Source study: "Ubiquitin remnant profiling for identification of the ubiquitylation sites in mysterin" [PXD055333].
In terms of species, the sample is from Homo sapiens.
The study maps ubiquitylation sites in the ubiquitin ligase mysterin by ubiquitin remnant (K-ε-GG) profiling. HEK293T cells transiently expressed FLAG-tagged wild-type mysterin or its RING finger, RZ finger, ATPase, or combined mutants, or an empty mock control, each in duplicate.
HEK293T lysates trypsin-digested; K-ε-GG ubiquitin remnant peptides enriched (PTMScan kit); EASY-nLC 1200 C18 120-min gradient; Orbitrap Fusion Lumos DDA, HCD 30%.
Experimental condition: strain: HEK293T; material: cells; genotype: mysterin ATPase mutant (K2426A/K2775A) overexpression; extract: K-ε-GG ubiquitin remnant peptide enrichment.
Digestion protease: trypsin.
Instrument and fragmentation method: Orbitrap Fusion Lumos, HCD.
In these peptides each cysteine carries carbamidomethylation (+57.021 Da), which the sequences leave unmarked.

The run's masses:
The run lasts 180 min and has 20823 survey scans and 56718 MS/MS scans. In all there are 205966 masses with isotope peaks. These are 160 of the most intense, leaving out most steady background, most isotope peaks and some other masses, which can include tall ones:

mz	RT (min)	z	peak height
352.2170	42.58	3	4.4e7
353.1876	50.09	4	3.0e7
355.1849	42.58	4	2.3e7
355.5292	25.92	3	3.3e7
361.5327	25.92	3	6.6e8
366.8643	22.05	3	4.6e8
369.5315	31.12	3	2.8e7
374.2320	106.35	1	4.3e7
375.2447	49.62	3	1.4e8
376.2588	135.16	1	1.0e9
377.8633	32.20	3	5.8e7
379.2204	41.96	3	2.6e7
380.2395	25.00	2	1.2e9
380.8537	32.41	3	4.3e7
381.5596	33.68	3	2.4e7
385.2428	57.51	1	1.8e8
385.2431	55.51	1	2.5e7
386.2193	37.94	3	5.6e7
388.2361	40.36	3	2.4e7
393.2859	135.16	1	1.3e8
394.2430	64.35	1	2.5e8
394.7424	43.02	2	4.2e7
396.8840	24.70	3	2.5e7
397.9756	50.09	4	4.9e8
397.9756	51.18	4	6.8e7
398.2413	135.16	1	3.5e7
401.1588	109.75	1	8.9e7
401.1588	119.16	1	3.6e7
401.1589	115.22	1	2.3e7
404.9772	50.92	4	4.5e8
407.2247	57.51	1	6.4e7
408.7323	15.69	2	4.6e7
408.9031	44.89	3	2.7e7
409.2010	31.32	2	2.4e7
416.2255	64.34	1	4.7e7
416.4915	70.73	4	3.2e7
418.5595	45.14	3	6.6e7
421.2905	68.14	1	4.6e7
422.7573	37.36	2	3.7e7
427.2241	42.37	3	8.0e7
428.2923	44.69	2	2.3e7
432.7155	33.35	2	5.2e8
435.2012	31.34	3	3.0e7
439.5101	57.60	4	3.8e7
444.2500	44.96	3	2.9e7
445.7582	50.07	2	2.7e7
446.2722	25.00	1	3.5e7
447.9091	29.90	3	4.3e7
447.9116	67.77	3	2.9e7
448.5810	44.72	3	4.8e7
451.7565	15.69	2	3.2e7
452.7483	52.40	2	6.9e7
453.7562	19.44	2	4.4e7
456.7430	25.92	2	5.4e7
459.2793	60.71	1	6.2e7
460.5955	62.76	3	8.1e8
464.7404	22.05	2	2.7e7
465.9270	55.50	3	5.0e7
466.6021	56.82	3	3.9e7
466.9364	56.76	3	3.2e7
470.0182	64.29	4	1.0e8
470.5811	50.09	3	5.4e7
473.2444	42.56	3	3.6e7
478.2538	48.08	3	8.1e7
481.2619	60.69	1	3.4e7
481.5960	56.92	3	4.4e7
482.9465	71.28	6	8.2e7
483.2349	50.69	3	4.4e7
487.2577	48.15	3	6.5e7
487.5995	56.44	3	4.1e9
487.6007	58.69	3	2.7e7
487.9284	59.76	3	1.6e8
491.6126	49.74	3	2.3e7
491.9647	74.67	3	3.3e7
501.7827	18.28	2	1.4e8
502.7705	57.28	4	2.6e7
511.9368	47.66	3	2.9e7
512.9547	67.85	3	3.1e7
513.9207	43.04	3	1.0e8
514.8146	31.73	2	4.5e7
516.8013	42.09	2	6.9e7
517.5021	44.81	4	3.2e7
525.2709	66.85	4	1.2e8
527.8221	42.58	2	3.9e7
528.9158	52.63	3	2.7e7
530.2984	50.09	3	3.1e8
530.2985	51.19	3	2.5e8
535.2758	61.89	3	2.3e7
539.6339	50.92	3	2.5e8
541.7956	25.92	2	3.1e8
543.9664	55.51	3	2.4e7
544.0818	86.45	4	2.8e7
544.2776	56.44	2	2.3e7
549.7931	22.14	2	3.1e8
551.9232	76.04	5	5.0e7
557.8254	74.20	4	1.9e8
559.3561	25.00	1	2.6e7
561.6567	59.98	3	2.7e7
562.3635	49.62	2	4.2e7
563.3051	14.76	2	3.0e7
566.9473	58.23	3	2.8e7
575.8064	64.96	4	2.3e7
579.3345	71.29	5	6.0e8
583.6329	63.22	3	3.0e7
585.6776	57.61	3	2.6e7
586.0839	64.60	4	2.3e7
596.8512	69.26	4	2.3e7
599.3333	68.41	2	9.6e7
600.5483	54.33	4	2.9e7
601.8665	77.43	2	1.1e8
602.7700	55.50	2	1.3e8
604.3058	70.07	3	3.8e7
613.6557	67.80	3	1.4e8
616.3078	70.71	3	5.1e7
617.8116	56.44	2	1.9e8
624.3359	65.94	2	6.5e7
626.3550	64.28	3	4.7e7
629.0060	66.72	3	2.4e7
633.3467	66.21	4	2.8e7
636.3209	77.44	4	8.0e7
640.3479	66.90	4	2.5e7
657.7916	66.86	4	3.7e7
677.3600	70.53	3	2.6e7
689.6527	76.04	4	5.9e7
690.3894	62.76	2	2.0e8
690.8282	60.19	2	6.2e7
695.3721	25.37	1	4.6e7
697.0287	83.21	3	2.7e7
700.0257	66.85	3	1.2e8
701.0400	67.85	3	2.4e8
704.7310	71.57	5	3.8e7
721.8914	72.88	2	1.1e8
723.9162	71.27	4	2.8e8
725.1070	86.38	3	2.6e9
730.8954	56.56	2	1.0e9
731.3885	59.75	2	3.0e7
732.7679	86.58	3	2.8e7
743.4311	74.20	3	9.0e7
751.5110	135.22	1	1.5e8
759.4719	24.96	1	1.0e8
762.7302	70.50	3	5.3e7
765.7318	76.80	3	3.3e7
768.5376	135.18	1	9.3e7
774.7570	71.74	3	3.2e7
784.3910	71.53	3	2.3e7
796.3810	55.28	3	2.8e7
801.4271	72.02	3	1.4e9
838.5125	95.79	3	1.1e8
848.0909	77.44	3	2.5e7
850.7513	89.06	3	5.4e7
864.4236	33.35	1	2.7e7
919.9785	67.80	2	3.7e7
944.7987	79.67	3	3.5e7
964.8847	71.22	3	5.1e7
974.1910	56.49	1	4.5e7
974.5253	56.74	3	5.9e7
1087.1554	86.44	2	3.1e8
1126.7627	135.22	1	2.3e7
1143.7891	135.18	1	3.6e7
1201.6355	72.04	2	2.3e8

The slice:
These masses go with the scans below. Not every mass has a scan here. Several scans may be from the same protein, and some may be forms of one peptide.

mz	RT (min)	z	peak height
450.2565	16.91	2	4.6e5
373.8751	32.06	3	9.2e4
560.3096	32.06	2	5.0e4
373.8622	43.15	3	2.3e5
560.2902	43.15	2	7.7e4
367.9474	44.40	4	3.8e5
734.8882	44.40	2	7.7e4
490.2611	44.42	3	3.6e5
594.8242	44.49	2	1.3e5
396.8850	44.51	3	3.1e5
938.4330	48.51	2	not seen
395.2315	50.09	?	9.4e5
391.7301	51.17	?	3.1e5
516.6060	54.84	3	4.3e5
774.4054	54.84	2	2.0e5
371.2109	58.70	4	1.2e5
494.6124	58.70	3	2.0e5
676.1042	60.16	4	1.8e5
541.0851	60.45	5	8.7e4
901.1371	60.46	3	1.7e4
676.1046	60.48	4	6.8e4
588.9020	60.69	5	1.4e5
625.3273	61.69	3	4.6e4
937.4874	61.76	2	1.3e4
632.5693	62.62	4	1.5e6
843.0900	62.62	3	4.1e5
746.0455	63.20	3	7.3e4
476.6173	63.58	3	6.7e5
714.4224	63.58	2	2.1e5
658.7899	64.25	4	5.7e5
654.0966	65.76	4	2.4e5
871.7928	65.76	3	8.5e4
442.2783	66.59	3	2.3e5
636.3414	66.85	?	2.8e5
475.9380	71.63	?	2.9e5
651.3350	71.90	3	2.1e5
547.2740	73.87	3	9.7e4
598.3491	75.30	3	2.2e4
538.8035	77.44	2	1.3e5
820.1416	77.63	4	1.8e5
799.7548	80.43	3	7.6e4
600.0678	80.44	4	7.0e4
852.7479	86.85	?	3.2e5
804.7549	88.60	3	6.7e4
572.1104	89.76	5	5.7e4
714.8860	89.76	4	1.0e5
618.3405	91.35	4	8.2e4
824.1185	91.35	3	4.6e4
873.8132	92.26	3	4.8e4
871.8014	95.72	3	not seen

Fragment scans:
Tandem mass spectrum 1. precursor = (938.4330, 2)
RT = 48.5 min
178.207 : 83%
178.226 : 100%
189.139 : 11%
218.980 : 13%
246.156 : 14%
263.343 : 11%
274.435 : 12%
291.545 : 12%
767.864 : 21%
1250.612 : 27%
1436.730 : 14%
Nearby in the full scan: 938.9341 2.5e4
Ranking:
* GGGGGGPGEGFDVAK(+114.04)TGDAR (possible, 60%)
From: Developmentally-regulated GTP-binding protein 1 (DRG1, Q9Y295), if the peptide is right
Ions assigned: 246.16 -> y2; 1250.61 -> y11

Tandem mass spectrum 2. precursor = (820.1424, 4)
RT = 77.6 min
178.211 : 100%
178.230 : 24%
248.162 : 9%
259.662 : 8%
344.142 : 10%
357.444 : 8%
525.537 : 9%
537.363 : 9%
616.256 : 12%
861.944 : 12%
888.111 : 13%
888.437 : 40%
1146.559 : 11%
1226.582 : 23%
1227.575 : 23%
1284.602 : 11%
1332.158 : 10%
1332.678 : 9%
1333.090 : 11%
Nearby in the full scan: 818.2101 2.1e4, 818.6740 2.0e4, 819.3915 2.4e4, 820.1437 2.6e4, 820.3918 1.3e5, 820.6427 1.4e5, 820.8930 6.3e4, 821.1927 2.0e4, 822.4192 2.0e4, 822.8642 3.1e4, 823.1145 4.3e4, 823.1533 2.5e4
Ranking:
* LDDTGNPICSCQPVHTFFGGPTCK(+114.04)LLTK (possible, 60%)
From: E3 ubiquitin-protein ligase RFWD3 (RFWD3, Q6PCD5), if the peptide is right
Ions assigned: 248.16 -> y2; 344.14 -> b3; 616.26 -> b6; 888.11 -> y22^3; 1146.56 -> y19^2; 1226.58 -> y20^2

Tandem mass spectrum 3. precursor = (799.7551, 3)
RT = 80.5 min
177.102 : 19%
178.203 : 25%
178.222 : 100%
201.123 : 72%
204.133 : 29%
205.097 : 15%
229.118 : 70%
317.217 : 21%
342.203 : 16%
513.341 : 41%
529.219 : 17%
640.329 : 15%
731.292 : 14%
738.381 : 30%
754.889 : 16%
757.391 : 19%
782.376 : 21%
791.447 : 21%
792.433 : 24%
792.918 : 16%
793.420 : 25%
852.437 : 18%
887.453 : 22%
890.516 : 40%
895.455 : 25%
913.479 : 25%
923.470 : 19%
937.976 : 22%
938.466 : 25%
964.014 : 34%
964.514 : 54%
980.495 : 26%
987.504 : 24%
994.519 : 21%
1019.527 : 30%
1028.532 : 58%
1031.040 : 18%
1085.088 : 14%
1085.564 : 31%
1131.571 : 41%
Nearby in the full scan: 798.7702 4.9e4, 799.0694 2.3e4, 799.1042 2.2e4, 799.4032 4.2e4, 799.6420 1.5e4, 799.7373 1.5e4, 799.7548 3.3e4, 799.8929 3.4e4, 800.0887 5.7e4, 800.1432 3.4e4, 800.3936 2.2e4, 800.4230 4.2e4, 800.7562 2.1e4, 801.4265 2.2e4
Ranking:
* DLIETK(+114.04)AEEHNIVFMPVIGK (probable, 90%)
From: Tuftelin-interacting protein 11 (TFIP11, Q9UBB9)
Ions assigned: 201.12 -> a2; 204.13 -> y2; 229.12 -> b2; 317.22 -> y3; 342.20 -> b3; 513.34 -> y5; 791.45 -> y7; 890.52 -> y8; 913.48 -> y15^2; 964.01 -> y16^2; 964.51 -> y16^2 13C; 1019.53 -> y17-H2O^2; 1028.53 -> y17^2

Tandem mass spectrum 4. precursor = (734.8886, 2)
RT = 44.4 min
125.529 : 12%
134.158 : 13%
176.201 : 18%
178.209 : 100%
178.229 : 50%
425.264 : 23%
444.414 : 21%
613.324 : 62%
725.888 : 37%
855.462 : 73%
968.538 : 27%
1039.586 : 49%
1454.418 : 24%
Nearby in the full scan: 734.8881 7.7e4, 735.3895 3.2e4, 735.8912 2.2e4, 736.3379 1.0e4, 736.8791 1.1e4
Ranking:
* ETAQAIK(+114.04)GMHIR (probable, 90%)
From: Large ribosomal subunit protein uL22 (RPL17, P18621)
Ions assigned: 425.26 -> y3; 613.32 -> y5; 725.89 -> precursor-H2O^2; 855.46 -> y6; 968.54 -> y7; 1039.59 -> y8

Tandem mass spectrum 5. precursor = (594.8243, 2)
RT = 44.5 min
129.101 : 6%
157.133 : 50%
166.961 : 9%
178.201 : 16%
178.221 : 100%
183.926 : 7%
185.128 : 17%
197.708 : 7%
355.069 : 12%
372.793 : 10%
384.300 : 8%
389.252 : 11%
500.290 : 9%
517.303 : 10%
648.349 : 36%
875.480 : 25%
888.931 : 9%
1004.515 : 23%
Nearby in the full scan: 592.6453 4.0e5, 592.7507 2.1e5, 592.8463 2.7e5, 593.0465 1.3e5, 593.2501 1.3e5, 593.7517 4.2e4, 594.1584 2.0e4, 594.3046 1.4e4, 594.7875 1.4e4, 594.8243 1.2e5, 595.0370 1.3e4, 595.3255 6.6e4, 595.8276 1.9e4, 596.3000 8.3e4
Ranking:
* AIENLMQK(+114.04)K (confident, 98%)
From: Zinc-regulated GTPase metalloprotein activator 1A (ZNG1A, Q9BRT8) (or a close relative)
Ions assigned: 129.10 -> y1-H2O; 157.13 -> a2; 185.13 -> b2; 389.25 -> y2; 500.29 -> y3-NH3; 517.30 -> y3; 648.35 -> y4; 875.48 -> y6; 1004.52 -> y7

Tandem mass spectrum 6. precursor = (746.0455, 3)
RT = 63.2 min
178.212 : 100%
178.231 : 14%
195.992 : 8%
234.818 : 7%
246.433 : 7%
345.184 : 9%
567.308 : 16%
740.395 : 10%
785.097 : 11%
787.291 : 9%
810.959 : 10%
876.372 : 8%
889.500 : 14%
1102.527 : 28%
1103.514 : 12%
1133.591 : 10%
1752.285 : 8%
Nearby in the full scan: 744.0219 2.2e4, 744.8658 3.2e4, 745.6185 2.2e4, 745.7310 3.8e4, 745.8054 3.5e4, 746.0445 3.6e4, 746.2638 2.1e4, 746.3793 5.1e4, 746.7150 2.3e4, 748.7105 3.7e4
Ranking:
* ILSRDECIDPFSK(+114.04)TGNLR selected as M+1 (possible, 60%)
From: RNA polymerase II subunit A C-terminal domain phosphatase (CTDP1, Q9Y5B0), if the peptide is right
Ions assigned: 567.31 -> y9^2; 889.50 -> y7; 1102.53 -> b9; 1133.59 -> y9

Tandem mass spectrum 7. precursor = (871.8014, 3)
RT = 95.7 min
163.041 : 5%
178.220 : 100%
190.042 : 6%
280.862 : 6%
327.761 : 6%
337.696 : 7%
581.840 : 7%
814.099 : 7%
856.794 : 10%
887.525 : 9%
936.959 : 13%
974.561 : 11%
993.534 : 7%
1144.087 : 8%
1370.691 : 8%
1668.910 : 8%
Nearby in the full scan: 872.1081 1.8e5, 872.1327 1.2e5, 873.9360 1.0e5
Ranking:
* VDLSNVLDLHAFDSLSGISLQK(+114.04)K (possible, 55%)
From: Zinc-regulated GTPase metalloprotein activator 1A (ZNG1A, Q9BRT8) (or a close relative), if the peptide is right
Ions assigned: 887.53 -> y7; 974.56 -> y8; 993.53 -> y17^2

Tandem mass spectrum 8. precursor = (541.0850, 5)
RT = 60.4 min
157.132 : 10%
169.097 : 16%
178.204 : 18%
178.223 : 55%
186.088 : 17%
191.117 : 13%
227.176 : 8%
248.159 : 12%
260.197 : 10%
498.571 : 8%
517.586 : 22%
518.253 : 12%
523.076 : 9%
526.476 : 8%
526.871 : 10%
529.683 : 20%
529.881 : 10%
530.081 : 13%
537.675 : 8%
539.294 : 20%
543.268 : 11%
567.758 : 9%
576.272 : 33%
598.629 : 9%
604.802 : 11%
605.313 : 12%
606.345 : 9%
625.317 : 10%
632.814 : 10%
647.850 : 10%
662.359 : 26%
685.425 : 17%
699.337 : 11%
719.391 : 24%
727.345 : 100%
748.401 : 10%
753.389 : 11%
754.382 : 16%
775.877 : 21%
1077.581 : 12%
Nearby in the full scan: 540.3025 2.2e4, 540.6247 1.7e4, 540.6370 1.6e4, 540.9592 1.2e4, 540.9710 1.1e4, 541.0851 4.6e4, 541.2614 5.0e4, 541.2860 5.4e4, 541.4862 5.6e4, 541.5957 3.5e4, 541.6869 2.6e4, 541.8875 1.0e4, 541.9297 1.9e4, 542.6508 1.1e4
Ranking:
* KQALAEHEDELPEHFK(+114.04)PSQLIK (probable, 90%)
From: Lysine-specific demethylase PHF2 (PHF2, O75151)
Ions assigned: 260.20 -> y2; 537.68 -> precursor-NH3^5; 543.27 -> b14^3; 567.76 -> b10-NH3^2; 576.27 -> b10^2; 606.35 -> y9^2; 632.81 -> b11^2; 662.36 -> y10-NH3^2; 685.43 -> y6; 719.39 -> y11^2; 754.38 -> y18^3

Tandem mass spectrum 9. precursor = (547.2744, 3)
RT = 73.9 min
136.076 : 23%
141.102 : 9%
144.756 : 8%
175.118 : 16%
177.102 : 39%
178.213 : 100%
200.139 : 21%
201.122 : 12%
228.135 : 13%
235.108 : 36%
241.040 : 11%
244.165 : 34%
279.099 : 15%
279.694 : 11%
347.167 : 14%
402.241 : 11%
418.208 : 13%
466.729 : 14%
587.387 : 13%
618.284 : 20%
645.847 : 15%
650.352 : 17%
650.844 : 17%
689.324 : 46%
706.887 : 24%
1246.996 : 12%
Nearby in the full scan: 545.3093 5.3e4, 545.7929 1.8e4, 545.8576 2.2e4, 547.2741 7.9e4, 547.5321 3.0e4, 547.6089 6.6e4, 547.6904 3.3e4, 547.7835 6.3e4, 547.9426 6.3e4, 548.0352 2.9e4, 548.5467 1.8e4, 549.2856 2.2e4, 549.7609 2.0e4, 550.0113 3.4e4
Ranking:
* GFDYLLK(+114.04)AAEAGDR (probable, 90%)
From: Eukaryotic elongation factor 2 kinase (EEF2K, O00418)
Ions assigned: 136.08 -> Imm-Y; 175.12 -> y1; 177.10 -> a2; 347.17 -> y3; 418.21 -> y4; 618.28 -> y6; 689.32 -> y7

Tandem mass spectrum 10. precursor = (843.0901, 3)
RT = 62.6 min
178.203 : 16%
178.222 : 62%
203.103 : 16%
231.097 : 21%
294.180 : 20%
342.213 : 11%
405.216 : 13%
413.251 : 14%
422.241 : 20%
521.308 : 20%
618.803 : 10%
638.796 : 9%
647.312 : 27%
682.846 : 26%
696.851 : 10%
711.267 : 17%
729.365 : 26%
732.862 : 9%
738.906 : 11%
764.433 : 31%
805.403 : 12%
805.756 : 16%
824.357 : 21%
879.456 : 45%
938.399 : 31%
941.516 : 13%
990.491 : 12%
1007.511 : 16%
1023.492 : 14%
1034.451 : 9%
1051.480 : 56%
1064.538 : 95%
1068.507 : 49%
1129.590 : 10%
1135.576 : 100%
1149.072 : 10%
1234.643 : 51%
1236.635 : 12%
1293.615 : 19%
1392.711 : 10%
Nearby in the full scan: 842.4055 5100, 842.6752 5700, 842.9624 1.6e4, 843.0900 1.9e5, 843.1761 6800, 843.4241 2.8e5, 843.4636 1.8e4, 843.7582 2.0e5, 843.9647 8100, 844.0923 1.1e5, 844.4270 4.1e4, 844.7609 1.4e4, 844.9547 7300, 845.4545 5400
Ranking:
* TENNDHINLK(+114.04)VAGQDGSVVQFK (confident, 99%)
From: Small ubiquitin-related modifier 2 (SUMO2, P61956)
Ions assigned: 203.10 -> a2; 231.10 -> b2; 294.18 -> y2; 342.21 -> int K(+114.04)V; 405.22 -> y3-NH3; 413.25 -> int K(+114.04)VA; 422.24 -> y3; 521.31 -> y4; 638.80 -> b10-NH3^2; 647.31 -> b10^2; 696.85 -> b11^2; 711.27 -> b6; 738.91 -> y13^2; 764.43 -> y7; 824.36 -> b7; 879.46 -> y8; 938.40 -> b8; 990.49 -> y9-NH3; 1007.51 -> y9; 1023.49 -> a9; 1034.45 -> b9-NH3; 1051.48 -> b9; 1064.54 -> y10; 1135.58 -> y11; 1149.07 -> y20^2; 1234.64 -> y12; 1293.62 -> b10; 1392.71 -> b11

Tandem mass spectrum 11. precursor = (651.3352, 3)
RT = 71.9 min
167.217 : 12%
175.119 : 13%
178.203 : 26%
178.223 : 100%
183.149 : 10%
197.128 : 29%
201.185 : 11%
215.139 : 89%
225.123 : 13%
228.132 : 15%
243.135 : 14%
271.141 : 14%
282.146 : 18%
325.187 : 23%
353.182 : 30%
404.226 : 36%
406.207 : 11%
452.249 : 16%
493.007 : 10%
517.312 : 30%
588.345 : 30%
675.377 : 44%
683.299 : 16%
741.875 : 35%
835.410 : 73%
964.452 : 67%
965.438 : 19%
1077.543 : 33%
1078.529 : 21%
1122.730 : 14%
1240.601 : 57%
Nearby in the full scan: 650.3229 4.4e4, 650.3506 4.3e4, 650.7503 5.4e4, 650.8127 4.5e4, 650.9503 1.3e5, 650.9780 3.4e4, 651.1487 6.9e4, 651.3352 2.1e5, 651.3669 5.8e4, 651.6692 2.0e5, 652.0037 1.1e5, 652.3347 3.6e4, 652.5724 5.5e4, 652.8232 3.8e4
Ranking:
* EIGAVK(+114.04)YLECSALTQR (confident, 99%)
From: Ras-related C3 botulinum toxin substrate 1 (RAC1, P63000)
Ions assigned: 175.12 -> y1; 215.14 -> a2; 225.12 -> b2-H2O; 243.14 -> b2; 282.15 -> b3-H2O; 353.18 -> b4-H2O; 404.23 -> y3; 406.21 -> int K(+114.04)Y; 452.25 -> b5-H2O; 517.31 -> y4; 588.35 -> y5; 675.38 -> y6; 741.88 -> y11^2; 835.41 -> y7; 964.45 -> y8; 1077.54 -> y9; 1240.60 -> y10

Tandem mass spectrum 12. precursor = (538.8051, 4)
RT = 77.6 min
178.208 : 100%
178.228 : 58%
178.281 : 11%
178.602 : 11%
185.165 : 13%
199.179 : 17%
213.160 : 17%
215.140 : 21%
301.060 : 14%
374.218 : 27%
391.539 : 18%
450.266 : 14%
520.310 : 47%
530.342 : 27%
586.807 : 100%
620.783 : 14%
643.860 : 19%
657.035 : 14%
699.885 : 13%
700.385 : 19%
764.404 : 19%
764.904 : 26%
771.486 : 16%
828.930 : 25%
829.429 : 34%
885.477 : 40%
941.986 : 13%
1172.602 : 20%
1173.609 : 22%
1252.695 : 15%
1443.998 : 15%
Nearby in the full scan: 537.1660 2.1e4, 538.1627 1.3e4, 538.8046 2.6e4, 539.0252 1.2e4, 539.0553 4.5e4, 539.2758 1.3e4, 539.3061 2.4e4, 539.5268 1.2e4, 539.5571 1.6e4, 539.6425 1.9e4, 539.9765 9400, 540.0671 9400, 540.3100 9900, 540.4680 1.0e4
Ranking:
* GIVLLEELLPK(+114.04)GSKEEQR (possible, 50%)
* GIVLLEELLPKGSK(+114.04)EEQR (unlikely, 35%)
Localization is not certain.
From: Mitochondrial fission 1 protein (FIS1, Q9Y3D6)
Ions assigned (best match): 391.54 -> y9^3; 586.81 -> y9^2; 699.89 -> y11^2; 700.39 -> y11^2 13C; 764.40 -> y12^2; 764.90 -> y12^2 13C; 828.93 -> y13^2; 829.43 -> y13^2 13C; 885.48 -> y14^2; 1172.60 -> y9; 1173.61 -> y9 13C

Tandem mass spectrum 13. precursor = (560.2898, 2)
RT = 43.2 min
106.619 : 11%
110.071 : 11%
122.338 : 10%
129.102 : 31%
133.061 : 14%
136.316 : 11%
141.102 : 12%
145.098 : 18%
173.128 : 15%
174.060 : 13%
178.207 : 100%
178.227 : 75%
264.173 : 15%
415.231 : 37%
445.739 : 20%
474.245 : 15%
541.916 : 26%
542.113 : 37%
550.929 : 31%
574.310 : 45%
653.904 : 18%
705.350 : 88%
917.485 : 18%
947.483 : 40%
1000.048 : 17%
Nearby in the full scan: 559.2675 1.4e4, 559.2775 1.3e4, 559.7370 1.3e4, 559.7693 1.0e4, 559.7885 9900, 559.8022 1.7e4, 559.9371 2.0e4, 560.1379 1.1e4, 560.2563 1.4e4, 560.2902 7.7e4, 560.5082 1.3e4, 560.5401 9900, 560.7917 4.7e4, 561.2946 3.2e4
Ranking:
* TAK(+114.04)MGWGVR (probable, 90%)
From: Histone-lysine N-methyltransferase EHMT2 (EHMT2, Q96KQ7)
Ions assigned: 145.10 -> a2; 415.23 -> b3; 474.25 -> y7^2; 574.31 -> y5; 705.35 -> y6; 947.48 -> y7

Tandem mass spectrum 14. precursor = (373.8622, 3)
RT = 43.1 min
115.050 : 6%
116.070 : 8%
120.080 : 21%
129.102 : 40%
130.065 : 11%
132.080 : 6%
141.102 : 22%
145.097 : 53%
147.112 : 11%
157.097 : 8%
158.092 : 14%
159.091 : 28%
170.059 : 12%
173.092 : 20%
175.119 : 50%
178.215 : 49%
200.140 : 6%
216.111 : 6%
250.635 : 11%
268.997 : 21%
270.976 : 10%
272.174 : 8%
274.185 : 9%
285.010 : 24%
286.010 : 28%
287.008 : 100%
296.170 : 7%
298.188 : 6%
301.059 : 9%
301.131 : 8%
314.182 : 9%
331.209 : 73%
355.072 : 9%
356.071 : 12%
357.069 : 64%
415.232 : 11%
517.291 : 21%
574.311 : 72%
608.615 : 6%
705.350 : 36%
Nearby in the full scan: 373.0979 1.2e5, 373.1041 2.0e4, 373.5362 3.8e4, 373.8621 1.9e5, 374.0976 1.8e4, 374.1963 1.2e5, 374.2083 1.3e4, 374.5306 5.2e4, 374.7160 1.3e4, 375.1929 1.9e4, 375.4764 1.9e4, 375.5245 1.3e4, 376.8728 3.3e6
The same neutral mass as scan 13, at another charge and at about the same time. The peaks in common include that scan's b3, y5 and y6.
Ranking:
* TAK(+114.04)MGWGVR (confident, 99%)
From: Histone-lysine N-methyltransferase EHMT2 (EHMT2, Q96KQ7)
Ions assigned: 129.10 -> int GV-CO; 145.10 -> a2; 157.10 -> int GV; 158.09 -> y1-NH3; 159.09 -> Imm-W; 173.09 -> b2; 175.12 -> y1; 250.64 -> y4-NH3^2; 274.19 -> y2; 301.13 -> int GWG; 314.18 -> y3-NH3; 331.21 -> y3; 415.23 -> b3; 517.29 -> y4; 574.31 -> y5; 705.35 -> y6

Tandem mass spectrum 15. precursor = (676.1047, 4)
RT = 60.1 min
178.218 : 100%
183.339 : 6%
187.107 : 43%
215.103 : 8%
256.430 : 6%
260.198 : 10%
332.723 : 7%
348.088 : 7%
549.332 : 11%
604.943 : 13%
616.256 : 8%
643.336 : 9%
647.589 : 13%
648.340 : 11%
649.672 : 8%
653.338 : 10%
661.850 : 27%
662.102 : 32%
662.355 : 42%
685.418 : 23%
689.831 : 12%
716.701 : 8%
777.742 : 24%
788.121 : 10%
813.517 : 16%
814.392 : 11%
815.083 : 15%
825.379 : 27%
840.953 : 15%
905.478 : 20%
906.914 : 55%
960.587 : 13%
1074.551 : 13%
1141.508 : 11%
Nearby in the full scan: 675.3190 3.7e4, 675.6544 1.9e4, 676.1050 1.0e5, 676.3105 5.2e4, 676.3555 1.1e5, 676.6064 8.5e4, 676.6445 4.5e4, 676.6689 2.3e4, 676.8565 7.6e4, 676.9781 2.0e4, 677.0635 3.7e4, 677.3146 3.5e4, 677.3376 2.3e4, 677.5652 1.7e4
Ranking:
* K(+114.04)QALAEHEDELPEHFKPSQLIK (probable, 90%)
From: Lysine-specific demethylase PHF2 (PHF2, O75151)
Ions assigned: 260.20 -> y2; 549.33 -> y9^2; 649.67 -> y16^3; 685.42 -> y6; 689.83 -> b11^2; 777.74 -> y20^3; 813.52 -> y7; 840.95 -> y14^2; 905.48 -> y15^2; 960.59 -> y8

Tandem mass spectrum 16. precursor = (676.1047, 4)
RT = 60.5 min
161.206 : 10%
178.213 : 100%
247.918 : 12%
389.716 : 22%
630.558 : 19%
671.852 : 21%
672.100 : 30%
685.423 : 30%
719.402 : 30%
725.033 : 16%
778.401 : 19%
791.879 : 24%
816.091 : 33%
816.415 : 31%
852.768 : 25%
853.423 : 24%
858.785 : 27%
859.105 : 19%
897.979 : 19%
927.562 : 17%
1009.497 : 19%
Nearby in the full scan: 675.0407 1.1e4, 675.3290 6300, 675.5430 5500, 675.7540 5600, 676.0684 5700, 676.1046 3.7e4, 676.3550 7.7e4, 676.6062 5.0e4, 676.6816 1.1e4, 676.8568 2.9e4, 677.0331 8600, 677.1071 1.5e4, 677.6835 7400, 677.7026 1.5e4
Ranking:
* KQALAEHEDELPEHFK(+114.04)PSQLIK (possible, 55%)
From: Lysine-specific demethylase PHF2 (PHF2, O75151), if the peptide is right
Ions assigned: 389.72 -> b7^2; 671.85 -> precursor-NH3^4; 672.10 -> precursor-NH3^4 13C; 685.42 -> y6; 719.40 -> y11^2; 897.98 -> y14^2; 927.56 -> y7

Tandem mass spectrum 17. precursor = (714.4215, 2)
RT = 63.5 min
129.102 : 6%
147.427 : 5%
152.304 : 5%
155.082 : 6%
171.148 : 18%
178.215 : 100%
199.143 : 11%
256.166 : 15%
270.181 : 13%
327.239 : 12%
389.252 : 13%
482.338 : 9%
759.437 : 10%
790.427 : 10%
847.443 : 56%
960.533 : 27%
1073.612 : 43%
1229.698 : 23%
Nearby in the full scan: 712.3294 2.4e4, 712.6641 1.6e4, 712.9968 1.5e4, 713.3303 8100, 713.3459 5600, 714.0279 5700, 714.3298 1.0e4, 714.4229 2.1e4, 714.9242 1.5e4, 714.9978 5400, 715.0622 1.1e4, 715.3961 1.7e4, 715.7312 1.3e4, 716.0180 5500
Ranking:
* VVGVLLGSWQK(+114.04)K (confident, 98%)
From: 26S proteasome non-ATPase regulatory subunit 7 (PSMD7, P51665)
Ions assigned: 129.10 -> y1-H2O; 171.15 -> a2; 199.14 -> b2; 256.17 -> b3; 270.18 -> int GVL; 389.25 -> y2; 790.43 -> y5; 847.44 -> y6; 960.53 -> y7; 1073.61 -> y8; 1229.70 -> y10

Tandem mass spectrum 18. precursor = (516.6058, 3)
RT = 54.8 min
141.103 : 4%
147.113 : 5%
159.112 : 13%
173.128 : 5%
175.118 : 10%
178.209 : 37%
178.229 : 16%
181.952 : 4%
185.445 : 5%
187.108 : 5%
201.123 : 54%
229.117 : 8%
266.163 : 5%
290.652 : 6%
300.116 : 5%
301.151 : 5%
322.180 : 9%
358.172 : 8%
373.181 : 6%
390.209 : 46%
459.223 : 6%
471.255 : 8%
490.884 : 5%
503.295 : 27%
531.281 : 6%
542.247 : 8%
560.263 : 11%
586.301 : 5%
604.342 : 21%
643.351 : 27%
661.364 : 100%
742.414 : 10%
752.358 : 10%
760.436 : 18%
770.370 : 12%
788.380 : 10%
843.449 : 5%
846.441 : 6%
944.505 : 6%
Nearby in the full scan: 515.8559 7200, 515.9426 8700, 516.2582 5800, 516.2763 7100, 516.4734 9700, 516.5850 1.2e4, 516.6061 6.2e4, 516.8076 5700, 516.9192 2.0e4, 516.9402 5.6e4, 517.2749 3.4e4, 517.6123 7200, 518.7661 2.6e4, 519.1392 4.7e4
Ranking:
* DIK(+114.04)DTTVGTLSQR (confident, 99%)
From: 26S proteasome non-ATPase regulatory subunit 7 (PSMD7, P51665)
Ions assigned: 175.12 -> y1; 201.12 -> a2; 229.12 -> b2; 322.18 -> y6-H2O^2; 358.17 -> int K(+114.04)D; 373.18 -> y3-NH3; 390.21 -> y3; 459.22 -> int K(+114.04)DT; 471.26 -> b3; 503.30 -> y4; 604.34 -> y5; 643.35 -> y6-H2O; 661.36 -> y6; 742.41 -> y7-H2O; 760.44 -> y7; 770.37 -> b6-H2O; 788.38 -> b6; 944.51 -> y9-H2O

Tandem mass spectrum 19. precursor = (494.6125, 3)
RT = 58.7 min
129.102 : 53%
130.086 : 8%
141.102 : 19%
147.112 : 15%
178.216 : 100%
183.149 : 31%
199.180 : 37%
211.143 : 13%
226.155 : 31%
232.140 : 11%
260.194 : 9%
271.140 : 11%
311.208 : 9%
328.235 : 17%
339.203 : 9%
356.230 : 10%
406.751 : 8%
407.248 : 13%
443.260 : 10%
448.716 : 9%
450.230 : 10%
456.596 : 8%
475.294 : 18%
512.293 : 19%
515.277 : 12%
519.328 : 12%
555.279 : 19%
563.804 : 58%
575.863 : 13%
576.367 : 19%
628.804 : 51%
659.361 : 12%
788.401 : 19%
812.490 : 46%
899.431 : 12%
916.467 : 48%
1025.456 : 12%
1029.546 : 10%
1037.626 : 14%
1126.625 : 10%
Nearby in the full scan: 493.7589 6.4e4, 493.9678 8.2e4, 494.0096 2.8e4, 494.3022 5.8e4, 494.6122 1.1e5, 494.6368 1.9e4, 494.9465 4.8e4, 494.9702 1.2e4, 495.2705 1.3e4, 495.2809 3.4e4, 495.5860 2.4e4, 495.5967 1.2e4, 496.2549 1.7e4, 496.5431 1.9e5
Ranking:
* K(+114.04)LPIQEFHLSR (confident, 99%)
From: Flap endonuclease 1 (FEN1, P39748)
Ions assigned: 328.24 -> a2; 339.20 -> b2-NH3; 356.23 -> b2; 512.29 -> y4; 515.28 -> y8^2; 563.80 -> y9^2; 659.36 -> y5; 788.40 -> y6; 899.43 -> y7-NH3; 916.47 -> y7; 1029.55 -> y8

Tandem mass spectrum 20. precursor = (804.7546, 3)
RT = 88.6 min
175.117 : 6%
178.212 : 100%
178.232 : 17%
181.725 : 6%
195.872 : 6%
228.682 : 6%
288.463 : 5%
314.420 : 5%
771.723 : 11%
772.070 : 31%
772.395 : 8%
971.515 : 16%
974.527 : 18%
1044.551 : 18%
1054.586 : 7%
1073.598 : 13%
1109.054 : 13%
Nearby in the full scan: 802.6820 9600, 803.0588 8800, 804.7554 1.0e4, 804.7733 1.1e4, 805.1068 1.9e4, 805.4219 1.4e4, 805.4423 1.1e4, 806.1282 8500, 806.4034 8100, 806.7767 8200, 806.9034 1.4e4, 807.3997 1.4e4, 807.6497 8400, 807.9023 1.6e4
Ranking: no peptide assigned

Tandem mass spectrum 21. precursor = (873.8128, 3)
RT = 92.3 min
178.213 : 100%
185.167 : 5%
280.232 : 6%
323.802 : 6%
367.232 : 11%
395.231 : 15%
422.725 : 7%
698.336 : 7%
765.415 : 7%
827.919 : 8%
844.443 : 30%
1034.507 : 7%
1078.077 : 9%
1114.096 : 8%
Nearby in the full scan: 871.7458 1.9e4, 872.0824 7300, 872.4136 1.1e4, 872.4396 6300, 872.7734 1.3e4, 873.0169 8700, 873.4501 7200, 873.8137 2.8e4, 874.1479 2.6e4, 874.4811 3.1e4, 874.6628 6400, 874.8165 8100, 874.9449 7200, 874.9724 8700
Ranking:
* (-17.03)-QVALADAILINK(+114.04)TDLVPEEDVKK (possible, 60%)
From: Zinc-regulated GTPase metalloprotein activator 1A (ZNG1A, Q9BRT8) (or a close relative), if the peptide is right
Ions assigned: 367.23 -> a4; 395.23 -> b4; 422.73 -> y7^2; 698.34 -> int PEEDVK; 765.42 -> b8; 844.44 -> y7

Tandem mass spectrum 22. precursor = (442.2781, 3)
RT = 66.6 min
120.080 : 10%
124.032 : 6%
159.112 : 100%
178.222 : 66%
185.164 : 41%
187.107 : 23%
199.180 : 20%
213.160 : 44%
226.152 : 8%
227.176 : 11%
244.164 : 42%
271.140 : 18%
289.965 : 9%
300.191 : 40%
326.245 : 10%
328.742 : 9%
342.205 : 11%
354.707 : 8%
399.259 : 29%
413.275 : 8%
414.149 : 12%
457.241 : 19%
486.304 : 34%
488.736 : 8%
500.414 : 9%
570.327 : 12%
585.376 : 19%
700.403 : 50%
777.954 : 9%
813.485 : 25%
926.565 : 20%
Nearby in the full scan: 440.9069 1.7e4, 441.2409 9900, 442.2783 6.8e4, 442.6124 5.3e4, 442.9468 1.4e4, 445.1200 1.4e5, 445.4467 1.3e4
Ranking:
* SVLVIIDVK(+114.04)PK (confident, 99%)
From: 26S proteasome non-ATPase regulatory subunit 7 (PSMD7, P51665)
Ions assigned: 159.11 -> a2; 185.16 -> int VL-CO; 187.11 -> b2; 199.18 -> int II-CO; 213.16 -> int VL; 227.18 -> int II; 244.16 -> y2; 300.19 -> b3; 326.25 -> int LVI; 399.26 -> b4; 457.24 -> int DVK(+114.04); 486.30 -> y3; 570.33 -> int IDVK(+114.04); 585.38 -> y4; 700.40 -> y5; 813.49 -> y6; 926.57 -> y7

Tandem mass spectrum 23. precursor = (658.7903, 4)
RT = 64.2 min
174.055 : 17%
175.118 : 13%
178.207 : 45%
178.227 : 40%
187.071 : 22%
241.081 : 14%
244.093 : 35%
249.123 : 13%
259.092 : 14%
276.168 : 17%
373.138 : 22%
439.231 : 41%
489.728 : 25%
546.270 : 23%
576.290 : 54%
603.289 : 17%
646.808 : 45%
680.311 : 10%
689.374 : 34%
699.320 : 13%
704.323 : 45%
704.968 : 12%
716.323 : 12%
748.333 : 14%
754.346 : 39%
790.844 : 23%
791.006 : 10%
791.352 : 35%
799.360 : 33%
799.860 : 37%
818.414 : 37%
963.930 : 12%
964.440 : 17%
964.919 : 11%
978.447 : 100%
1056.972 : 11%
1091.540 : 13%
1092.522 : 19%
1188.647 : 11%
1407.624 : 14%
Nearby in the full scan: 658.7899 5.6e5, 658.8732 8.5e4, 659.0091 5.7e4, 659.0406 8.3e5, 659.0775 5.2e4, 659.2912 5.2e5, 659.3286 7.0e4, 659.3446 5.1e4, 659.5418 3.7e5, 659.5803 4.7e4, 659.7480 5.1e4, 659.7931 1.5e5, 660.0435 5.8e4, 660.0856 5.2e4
Ranking: unknown

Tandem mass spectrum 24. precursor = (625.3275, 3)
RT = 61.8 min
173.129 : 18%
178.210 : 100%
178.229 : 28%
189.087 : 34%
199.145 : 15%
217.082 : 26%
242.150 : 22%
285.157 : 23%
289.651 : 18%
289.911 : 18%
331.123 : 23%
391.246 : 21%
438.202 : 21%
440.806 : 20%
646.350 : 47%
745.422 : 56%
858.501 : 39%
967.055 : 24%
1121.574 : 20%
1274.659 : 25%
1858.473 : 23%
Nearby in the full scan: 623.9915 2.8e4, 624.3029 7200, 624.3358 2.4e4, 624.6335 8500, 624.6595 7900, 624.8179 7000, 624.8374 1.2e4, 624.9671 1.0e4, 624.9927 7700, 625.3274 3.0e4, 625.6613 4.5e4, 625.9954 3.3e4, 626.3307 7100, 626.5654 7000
Ranking:
* SENAVVDGPFLVEK(+114.04)QK (probable, 90%)
From: NHL repeat-containing protein 2 (NHLRC2, Q8NBF2)
Ions assigned: 189.09 -> a2; 199.15 -> int VV; 217.08 -> b2; 285.16 -> int NAV; 331.12 -> b3; 646.35 -> y4; 745.42 -> y5; 858.50 -> y6; 1274.66 -> y10

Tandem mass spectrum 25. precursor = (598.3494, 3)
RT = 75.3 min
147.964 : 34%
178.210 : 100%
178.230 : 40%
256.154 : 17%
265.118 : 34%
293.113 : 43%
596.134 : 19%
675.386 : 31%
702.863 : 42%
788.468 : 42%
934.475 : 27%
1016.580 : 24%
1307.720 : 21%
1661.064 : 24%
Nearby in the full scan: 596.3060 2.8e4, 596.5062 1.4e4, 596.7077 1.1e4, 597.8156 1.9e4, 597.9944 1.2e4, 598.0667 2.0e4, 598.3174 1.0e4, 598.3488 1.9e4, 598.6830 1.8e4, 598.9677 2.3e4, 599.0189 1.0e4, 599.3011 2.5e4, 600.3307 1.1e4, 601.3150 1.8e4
Ranking:
* KGNLVYIIDFGLAK(+114.04)K (possible, 50%)
* KGNLVYIIDFGLAKK(+114.04) (unlikely, 10%)
Localization is not certain.
From: Casein kinase I isoform epsilon (CSNK1E, P49674) (or a close relative), if the peptide is right
Ions assigned (best match): 675.39 -> b6; 788.47 -> b7; 1016.58 -> b9

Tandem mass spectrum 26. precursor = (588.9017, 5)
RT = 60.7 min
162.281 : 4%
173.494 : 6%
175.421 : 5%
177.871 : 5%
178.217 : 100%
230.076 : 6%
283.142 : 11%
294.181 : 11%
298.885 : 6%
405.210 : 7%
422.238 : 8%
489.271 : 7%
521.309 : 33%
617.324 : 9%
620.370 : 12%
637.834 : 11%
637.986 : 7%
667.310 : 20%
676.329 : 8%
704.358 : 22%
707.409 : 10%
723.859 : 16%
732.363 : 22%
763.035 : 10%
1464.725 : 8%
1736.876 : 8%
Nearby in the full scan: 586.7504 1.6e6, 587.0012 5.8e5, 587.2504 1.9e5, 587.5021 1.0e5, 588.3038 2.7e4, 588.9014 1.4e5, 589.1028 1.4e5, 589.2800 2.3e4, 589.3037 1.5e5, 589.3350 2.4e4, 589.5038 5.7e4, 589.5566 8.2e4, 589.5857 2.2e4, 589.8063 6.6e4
Ranking:
* EGVK(+114.04)TENNDHINLKVAGQDGSVVQFK (unlikely, 30%)
* EGVKTENNDHINLK(+114.04)VAGQDGSVVQFK (unlikely, 30%)
Localization is not certain.
From: Small ubiquitin-related modifier 2 (SUMO2, P61956), if the peptide is right
Ions assigned (best match): 294.18 -> y2; 405.21 -> y3-NH3; 422.24 -> y3; 521.31 -> y4; 620.37 -> y5; 667.31 -> b11-H2O^2; 676.33 -> b11^2; 707.41 -> y6

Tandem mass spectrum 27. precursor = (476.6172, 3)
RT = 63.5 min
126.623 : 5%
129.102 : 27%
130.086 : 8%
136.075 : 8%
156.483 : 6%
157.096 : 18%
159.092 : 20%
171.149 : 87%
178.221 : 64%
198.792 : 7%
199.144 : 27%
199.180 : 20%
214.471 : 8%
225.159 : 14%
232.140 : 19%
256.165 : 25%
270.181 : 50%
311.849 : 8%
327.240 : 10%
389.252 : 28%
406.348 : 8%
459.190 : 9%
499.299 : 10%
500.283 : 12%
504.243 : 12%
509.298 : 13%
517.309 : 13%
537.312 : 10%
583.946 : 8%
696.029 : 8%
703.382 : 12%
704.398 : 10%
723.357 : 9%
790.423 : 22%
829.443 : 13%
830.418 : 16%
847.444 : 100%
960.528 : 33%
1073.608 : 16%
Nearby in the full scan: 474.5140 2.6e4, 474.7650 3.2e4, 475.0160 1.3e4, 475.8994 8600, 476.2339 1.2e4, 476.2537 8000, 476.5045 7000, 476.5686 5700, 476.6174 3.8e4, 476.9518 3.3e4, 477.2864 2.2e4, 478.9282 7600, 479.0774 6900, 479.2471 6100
The same neutral mass as scan 17, at another charge and at about the same time. Recurring here: that scan's b2, b3, y2, y5, y6, y7 and y8.
Ranking:
* VVGVLLGSWQK(+114.04)K (confident, 99%)
From: 26S proteasome non-ATPase regulatory subunit 7 (PSMD7, P51665)
Ions assigned: 129.10 -> y1-H2O; 130.09 -> y1-NH3; 157.10 -> int VG; 159.09 -> Imm-W; 171.15 -> a2; 199.14 -> b2; 256.17 -> b3; 270.18 -> int GVL; 389.25 -> y2; 499.30 -> y3-H2O; 500.28 -> y3-NH3; 517.31 -> y3; 537.31 -> y8^2; 703.38 -> y4; 790.42 -> y5; 829.44 -> y6-H2O; 830.42 -> y6-NH3; 847.44 -> y6; 960.53 -> y7; 1073.61 -> y8

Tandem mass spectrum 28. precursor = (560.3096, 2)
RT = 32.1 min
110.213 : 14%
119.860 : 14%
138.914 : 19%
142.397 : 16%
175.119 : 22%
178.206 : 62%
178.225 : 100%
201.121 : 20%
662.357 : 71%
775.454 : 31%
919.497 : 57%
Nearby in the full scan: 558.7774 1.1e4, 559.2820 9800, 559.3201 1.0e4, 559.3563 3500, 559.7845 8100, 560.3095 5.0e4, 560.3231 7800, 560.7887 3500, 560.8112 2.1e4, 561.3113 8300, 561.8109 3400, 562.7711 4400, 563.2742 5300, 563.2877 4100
Ranking:
* VTGSLSSAK(+114.04)R (probable, 90%)
From: Flap endonuclease 1 (FEN1, P39748)
Ions assigned: 175.12 -> y1; 201.12 -> b2; 662.36 -> y5; 919.50 -> y8

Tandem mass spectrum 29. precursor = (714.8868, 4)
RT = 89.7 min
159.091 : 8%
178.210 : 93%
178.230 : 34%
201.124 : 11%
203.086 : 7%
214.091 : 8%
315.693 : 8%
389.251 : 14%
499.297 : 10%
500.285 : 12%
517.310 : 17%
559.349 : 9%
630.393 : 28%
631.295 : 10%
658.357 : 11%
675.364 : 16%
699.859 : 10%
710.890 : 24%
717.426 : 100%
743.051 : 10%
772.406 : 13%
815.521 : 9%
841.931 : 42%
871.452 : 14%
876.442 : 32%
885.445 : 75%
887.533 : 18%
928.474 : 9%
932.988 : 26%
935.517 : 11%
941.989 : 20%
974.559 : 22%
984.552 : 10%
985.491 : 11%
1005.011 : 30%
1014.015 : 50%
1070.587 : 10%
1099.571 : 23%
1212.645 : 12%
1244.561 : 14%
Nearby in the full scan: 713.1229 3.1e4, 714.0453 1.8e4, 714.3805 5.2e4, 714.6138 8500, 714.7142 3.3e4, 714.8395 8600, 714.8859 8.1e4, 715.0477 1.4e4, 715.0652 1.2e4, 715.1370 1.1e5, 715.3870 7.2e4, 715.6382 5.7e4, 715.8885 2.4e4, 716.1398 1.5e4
Ranking:
* SRVDLSNVLDLHAFDSLSGISLQK(+114.04)K (probable, 95%)
From: Zinc-regulated GTPase metalloprotein activator 1A (ZNG1A, Q9BRT8) (or a close relative)
Ions assigned: 201.12 -> int LS; 389.25 -> y2; 499.30 -> y3-H2O; 500.29 -> y3-NH3; 517.31 -> y3; 630.39 -> y4; 658.36 -> b6; 675.36 -> b12^2; 710.89 -> b13^2; 717.43 -> y5; 743.05 -> b21^3; 772.41 -> b7; 841.93 -> b15^2; 876.44 -> b16-H2O^2; 885.45 -> b16^2; 887.53 -> y7; 928.47 -> y16-NH3^2; 932.99 -> b17-H2O^2; 941.99 -> b17^2; 974.56 -> y8; 984.55 -> b9; 985.49 -> b18^2; 1005.01 -> b19-H2O^2; 1014.02 -> b19^2; 1099.57 -> b10; 1212.65 -> b11

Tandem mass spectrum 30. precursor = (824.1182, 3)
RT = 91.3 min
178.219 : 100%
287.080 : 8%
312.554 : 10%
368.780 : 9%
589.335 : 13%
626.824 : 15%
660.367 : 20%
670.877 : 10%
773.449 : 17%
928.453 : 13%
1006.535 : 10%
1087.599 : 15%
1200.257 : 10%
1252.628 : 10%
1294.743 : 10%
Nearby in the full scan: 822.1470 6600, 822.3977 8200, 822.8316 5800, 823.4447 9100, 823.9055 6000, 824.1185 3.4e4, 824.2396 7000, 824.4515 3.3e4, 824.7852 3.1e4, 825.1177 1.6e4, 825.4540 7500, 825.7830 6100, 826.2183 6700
Ranking:
* ELAKVEEEIQTLSQVLAAK(+114.04)EK (probable, 85%)
From: Tumor protein D52 (TPD52, P55327)
Ions assigned: 589.34 -> y4; 626.82 -> b11-H2O^2; 660.37 -> y5; 773.45 -> y6; 928.45 -> b8; 1006.54 -> y17-NH3^2; 1087.60 -> y9; 1252.63 -> b11-H2O

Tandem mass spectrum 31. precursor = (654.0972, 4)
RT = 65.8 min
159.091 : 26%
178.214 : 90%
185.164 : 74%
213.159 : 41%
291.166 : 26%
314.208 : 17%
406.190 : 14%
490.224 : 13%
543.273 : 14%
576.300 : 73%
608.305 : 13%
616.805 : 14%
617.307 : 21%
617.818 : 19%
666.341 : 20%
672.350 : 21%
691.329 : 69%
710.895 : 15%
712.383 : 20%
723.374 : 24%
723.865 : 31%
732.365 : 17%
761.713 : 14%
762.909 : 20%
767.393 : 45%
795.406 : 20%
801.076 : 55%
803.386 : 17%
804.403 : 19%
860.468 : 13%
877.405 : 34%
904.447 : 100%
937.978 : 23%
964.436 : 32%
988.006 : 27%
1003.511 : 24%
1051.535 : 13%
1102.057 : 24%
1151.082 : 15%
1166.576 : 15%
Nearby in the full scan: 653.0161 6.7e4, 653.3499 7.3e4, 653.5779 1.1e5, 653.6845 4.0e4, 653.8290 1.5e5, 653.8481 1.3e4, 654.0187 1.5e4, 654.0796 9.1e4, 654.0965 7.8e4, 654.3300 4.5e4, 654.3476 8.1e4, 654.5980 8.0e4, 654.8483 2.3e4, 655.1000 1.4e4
Ranking:
* VLTPTQVK(+114.04)NRPTSISWDGLDSGK (confident, 99%)
From: Phosphatidylethanolamine-binding protein 1 (PEBP1, P30086)
Ions assigned: 159.09 -> Imm-W; 185.16 -> a2; 213.16 -> b2; 291.17 -> y3; 314.21 -> b3; 406.19 -> y4; 576.30 -> y6; 691.33 -> y7; 767.39 -> y20^3; 801.08 -> y21^3; 860.47 -> b15-NH3^2; 877.41 -> y8; 937.98 -> y16^2; 964.44 -> y9; 1051.54 -> y18^2; 1102.06 -> y19^2

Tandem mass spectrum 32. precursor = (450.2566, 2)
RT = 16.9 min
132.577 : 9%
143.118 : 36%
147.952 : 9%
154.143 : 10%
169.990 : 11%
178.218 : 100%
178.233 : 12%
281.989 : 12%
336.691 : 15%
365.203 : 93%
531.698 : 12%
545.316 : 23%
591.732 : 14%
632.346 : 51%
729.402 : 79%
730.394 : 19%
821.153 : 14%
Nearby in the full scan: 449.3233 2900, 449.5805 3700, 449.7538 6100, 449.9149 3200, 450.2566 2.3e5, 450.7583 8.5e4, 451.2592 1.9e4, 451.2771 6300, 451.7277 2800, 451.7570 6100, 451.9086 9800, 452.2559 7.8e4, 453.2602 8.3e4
Ranking:
* AVPSQK(+114.04)R (likely, 80%)
From: Protein S100-A11 (S100A11, P31949), if the peptide is right
Ions assigned: 143.12 -> a2; 365.20 -> y5^2; 545.32 -> y3; 632.35 -> y4; 729.40 -> y5

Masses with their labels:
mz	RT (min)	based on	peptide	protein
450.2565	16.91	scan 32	AVPSQK(+114.04)R (uncertain)	S100A11, if the peptide is right
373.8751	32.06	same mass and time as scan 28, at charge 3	VTGSLSSAK(+114.04)R	FEN1
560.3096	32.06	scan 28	VTGSLSSAK(+114.04)R	FEN1
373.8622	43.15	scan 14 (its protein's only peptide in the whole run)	TAK(+114.04)MGWGVR	EHMT2 (rests on one peptide)
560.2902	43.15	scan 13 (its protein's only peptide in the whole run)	TAK(+114.04)MGWGVR	EHMT2 (rests on one peptide)
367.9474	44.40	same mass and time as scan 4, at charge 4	ETAQAIK(+114.04)GMHIR	RPL17
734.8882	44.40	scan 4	ETAQAIK(+114.04)GMHIR	RPL17
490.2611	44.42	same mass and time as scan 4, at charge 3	ETAQAIK(+114.04)GMHIR	RPL17
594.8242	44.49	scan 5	AIENLMQK(+114.04)K	ZNG1A (or a close relative)
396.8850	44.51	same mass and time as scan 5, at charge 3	AIENLMQK(+114.04)K	ZNG1A (or a close relative)
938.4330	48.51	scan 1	GGGGGGPGEGFDVAK(+114.04)TGDAR (uncertain)	DRG1, if the peptide is right
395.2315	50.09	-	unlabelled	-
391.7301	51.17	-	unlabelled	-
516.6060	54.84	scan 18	DIK(+114.04)DTTVGTLSQR	PSMD7
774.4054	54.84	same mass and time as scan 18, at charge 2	DIK(+114.04)DTTVGTLSQR	PSMD7
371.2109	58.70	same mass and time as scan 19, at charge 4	K(+114.04)LPIQEFHLSR	FEN1
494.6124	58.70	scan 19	K(+114.04)LPIQEFHLSR	FEN1
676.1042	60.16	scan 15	K(+114.04)QALAEHEDELPEHFKPSQLIK	PHF2
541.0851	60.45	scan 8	KQALAEHEDELPEHFK(+114.04)PSQLIK	PHF2
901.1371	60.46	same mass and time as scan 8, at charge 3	KQALAEHEDELPEHFK(+114.04)PSQLIK	PHF2
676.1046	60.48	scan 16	KQALAEHEDELPEHFK(+114.04)PSQLIK (uncertain)	PHF2, if the peptide is right
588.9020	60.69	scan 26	EGVK(+114.04)TENNDHINLKVAGQDGSVVQFK (only a guess)	SUMO2, if the peptide is right
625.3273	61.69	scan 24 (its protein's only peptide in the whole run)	SENAVVDGPFLVEK(+114.04)QK	NHLRC2 (rests on one peptide)
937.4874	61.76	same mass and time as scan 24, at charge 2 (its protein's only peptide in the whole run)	SENAVVDGPFLVEK(+114.04)QK	NHLRC2 (rests on one peptide)
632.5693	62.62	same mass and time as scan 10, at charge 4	TENNDHINLK(+114.04)VAGQDGSVVQFK	SUMO2
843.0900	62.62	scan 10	TENNDHINLK(+114.04)VAGQDGSVVQFK	SUMO2
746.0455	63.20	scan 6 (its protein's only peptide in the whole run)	ILSRDECIDPFSK(+114.04)TGNLR selected as M+1 (uncertain)	CTDP1, if the peptide is right (rests on one peptide)
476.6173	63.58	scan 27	VVGVLLGSWQK(+114.04)K	PSMD7
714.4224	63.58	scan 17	VVGVLLGSWQK(+114.04)K	PSMD7
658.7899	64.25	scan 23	unlabelled	-
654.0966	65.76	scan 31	VLTPTQVK(+114.04)NRPTSISWDGLDSGK	PEBP1
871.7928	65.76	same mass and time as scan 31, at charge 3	VLTPTQVK(+114.04)NRPTSISWDGLDSGK	PEBP1
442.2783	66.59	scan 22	SVLVIIDVK(+114.04)PK	PSMD7
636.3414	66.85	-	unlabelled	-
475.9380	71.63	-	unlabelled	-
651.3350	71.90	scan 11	EIGAVK(+114.04)YLECSALTQR	RAC1
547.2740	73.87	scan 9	GFDYLLK(+114.04)AAEAGDR	EEF2K
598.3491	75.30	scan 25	KGNLVYIIDFGLAK(+114.04)K (uncertain)	CSNK1E (or a close relative), if the peptide is right
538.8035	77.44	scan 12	GIVLLEELLPK(+114.04)GSKEEQR (site uncertain)	FIS1
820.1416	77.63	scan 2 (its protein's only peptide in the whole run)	LDDTGNPICSCQPVHTFFGGPTCK(+114.04)LLTK (uncertain)	RFWD3, if the peptide is right (rests on one peptide)
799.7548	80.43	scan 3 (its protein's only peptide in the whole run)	DLIETK(+114.04)AEEHNIVFMPVIGK	TFIP11 (rests on one peptide)
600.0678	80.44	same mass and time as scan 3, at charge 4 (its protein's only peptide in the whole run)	DLIETK(+114.04)AEEHNIVFMPVIGK	TFIP11 (rests on one peptide)
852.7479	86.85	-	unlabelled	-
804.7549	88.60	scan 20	unlabelled	-
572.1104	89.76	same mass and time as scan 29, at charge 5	SRVDLSNVLDLHAFDSLSGISLQK(+114.04)K	ZNG1A (or a close relative)
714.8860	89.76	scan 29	SRVDLSNVLDLHAFDSLSGISLQK(+114.04)K	ZNG1A (or a close relative)
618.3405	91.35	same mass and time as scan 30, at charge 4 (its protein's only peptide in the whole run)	ELAKVEEEIQTLSQVLAAK(+114.04)EK	TPD52 (rests on one peptide)
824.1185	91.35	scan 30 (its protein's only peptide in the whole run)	ELAKVEEEIQTLSQVLAAK(+114.04)EK	TPD52 (rests on one peptide)
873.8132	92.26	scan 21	(-17.03)-QVALADAILINK(+114.04)TDLVPEEDVKK (uncertain)	ZNG1A (or a close relative), if the peptide is right
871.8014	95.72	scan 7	VDLSNVLDLHAFDSLSGISLQK(+114.04)K (uncertain)	ZNG1A (or a close relative), if the peptide is right

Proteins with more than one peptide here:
- Scans 5 and 29: 2 peptides of Zinc-regulated GTPase metalloprotein activator 1A (ZNG1A, Q9BRT8). These scans cover residues 119-127 and 235-259 of its 395 residues. Each could also come from a close relative. Scans 7 and 21 may belong here too.
- Scans 17, 18, 22 and 27: 3 peptides of 26S proteasome non-ATPase regulatory subunit 7 (PSMD7, P51665). These scans cover residues 35-46, 119-129 and 178-190 of its 324 residues.
- Scans 19 and 28: 2 peptides of Flap endonuclease 1 (FEN1, P39748). These scans cover residues 201-211 and 346-355 of its 380 residues.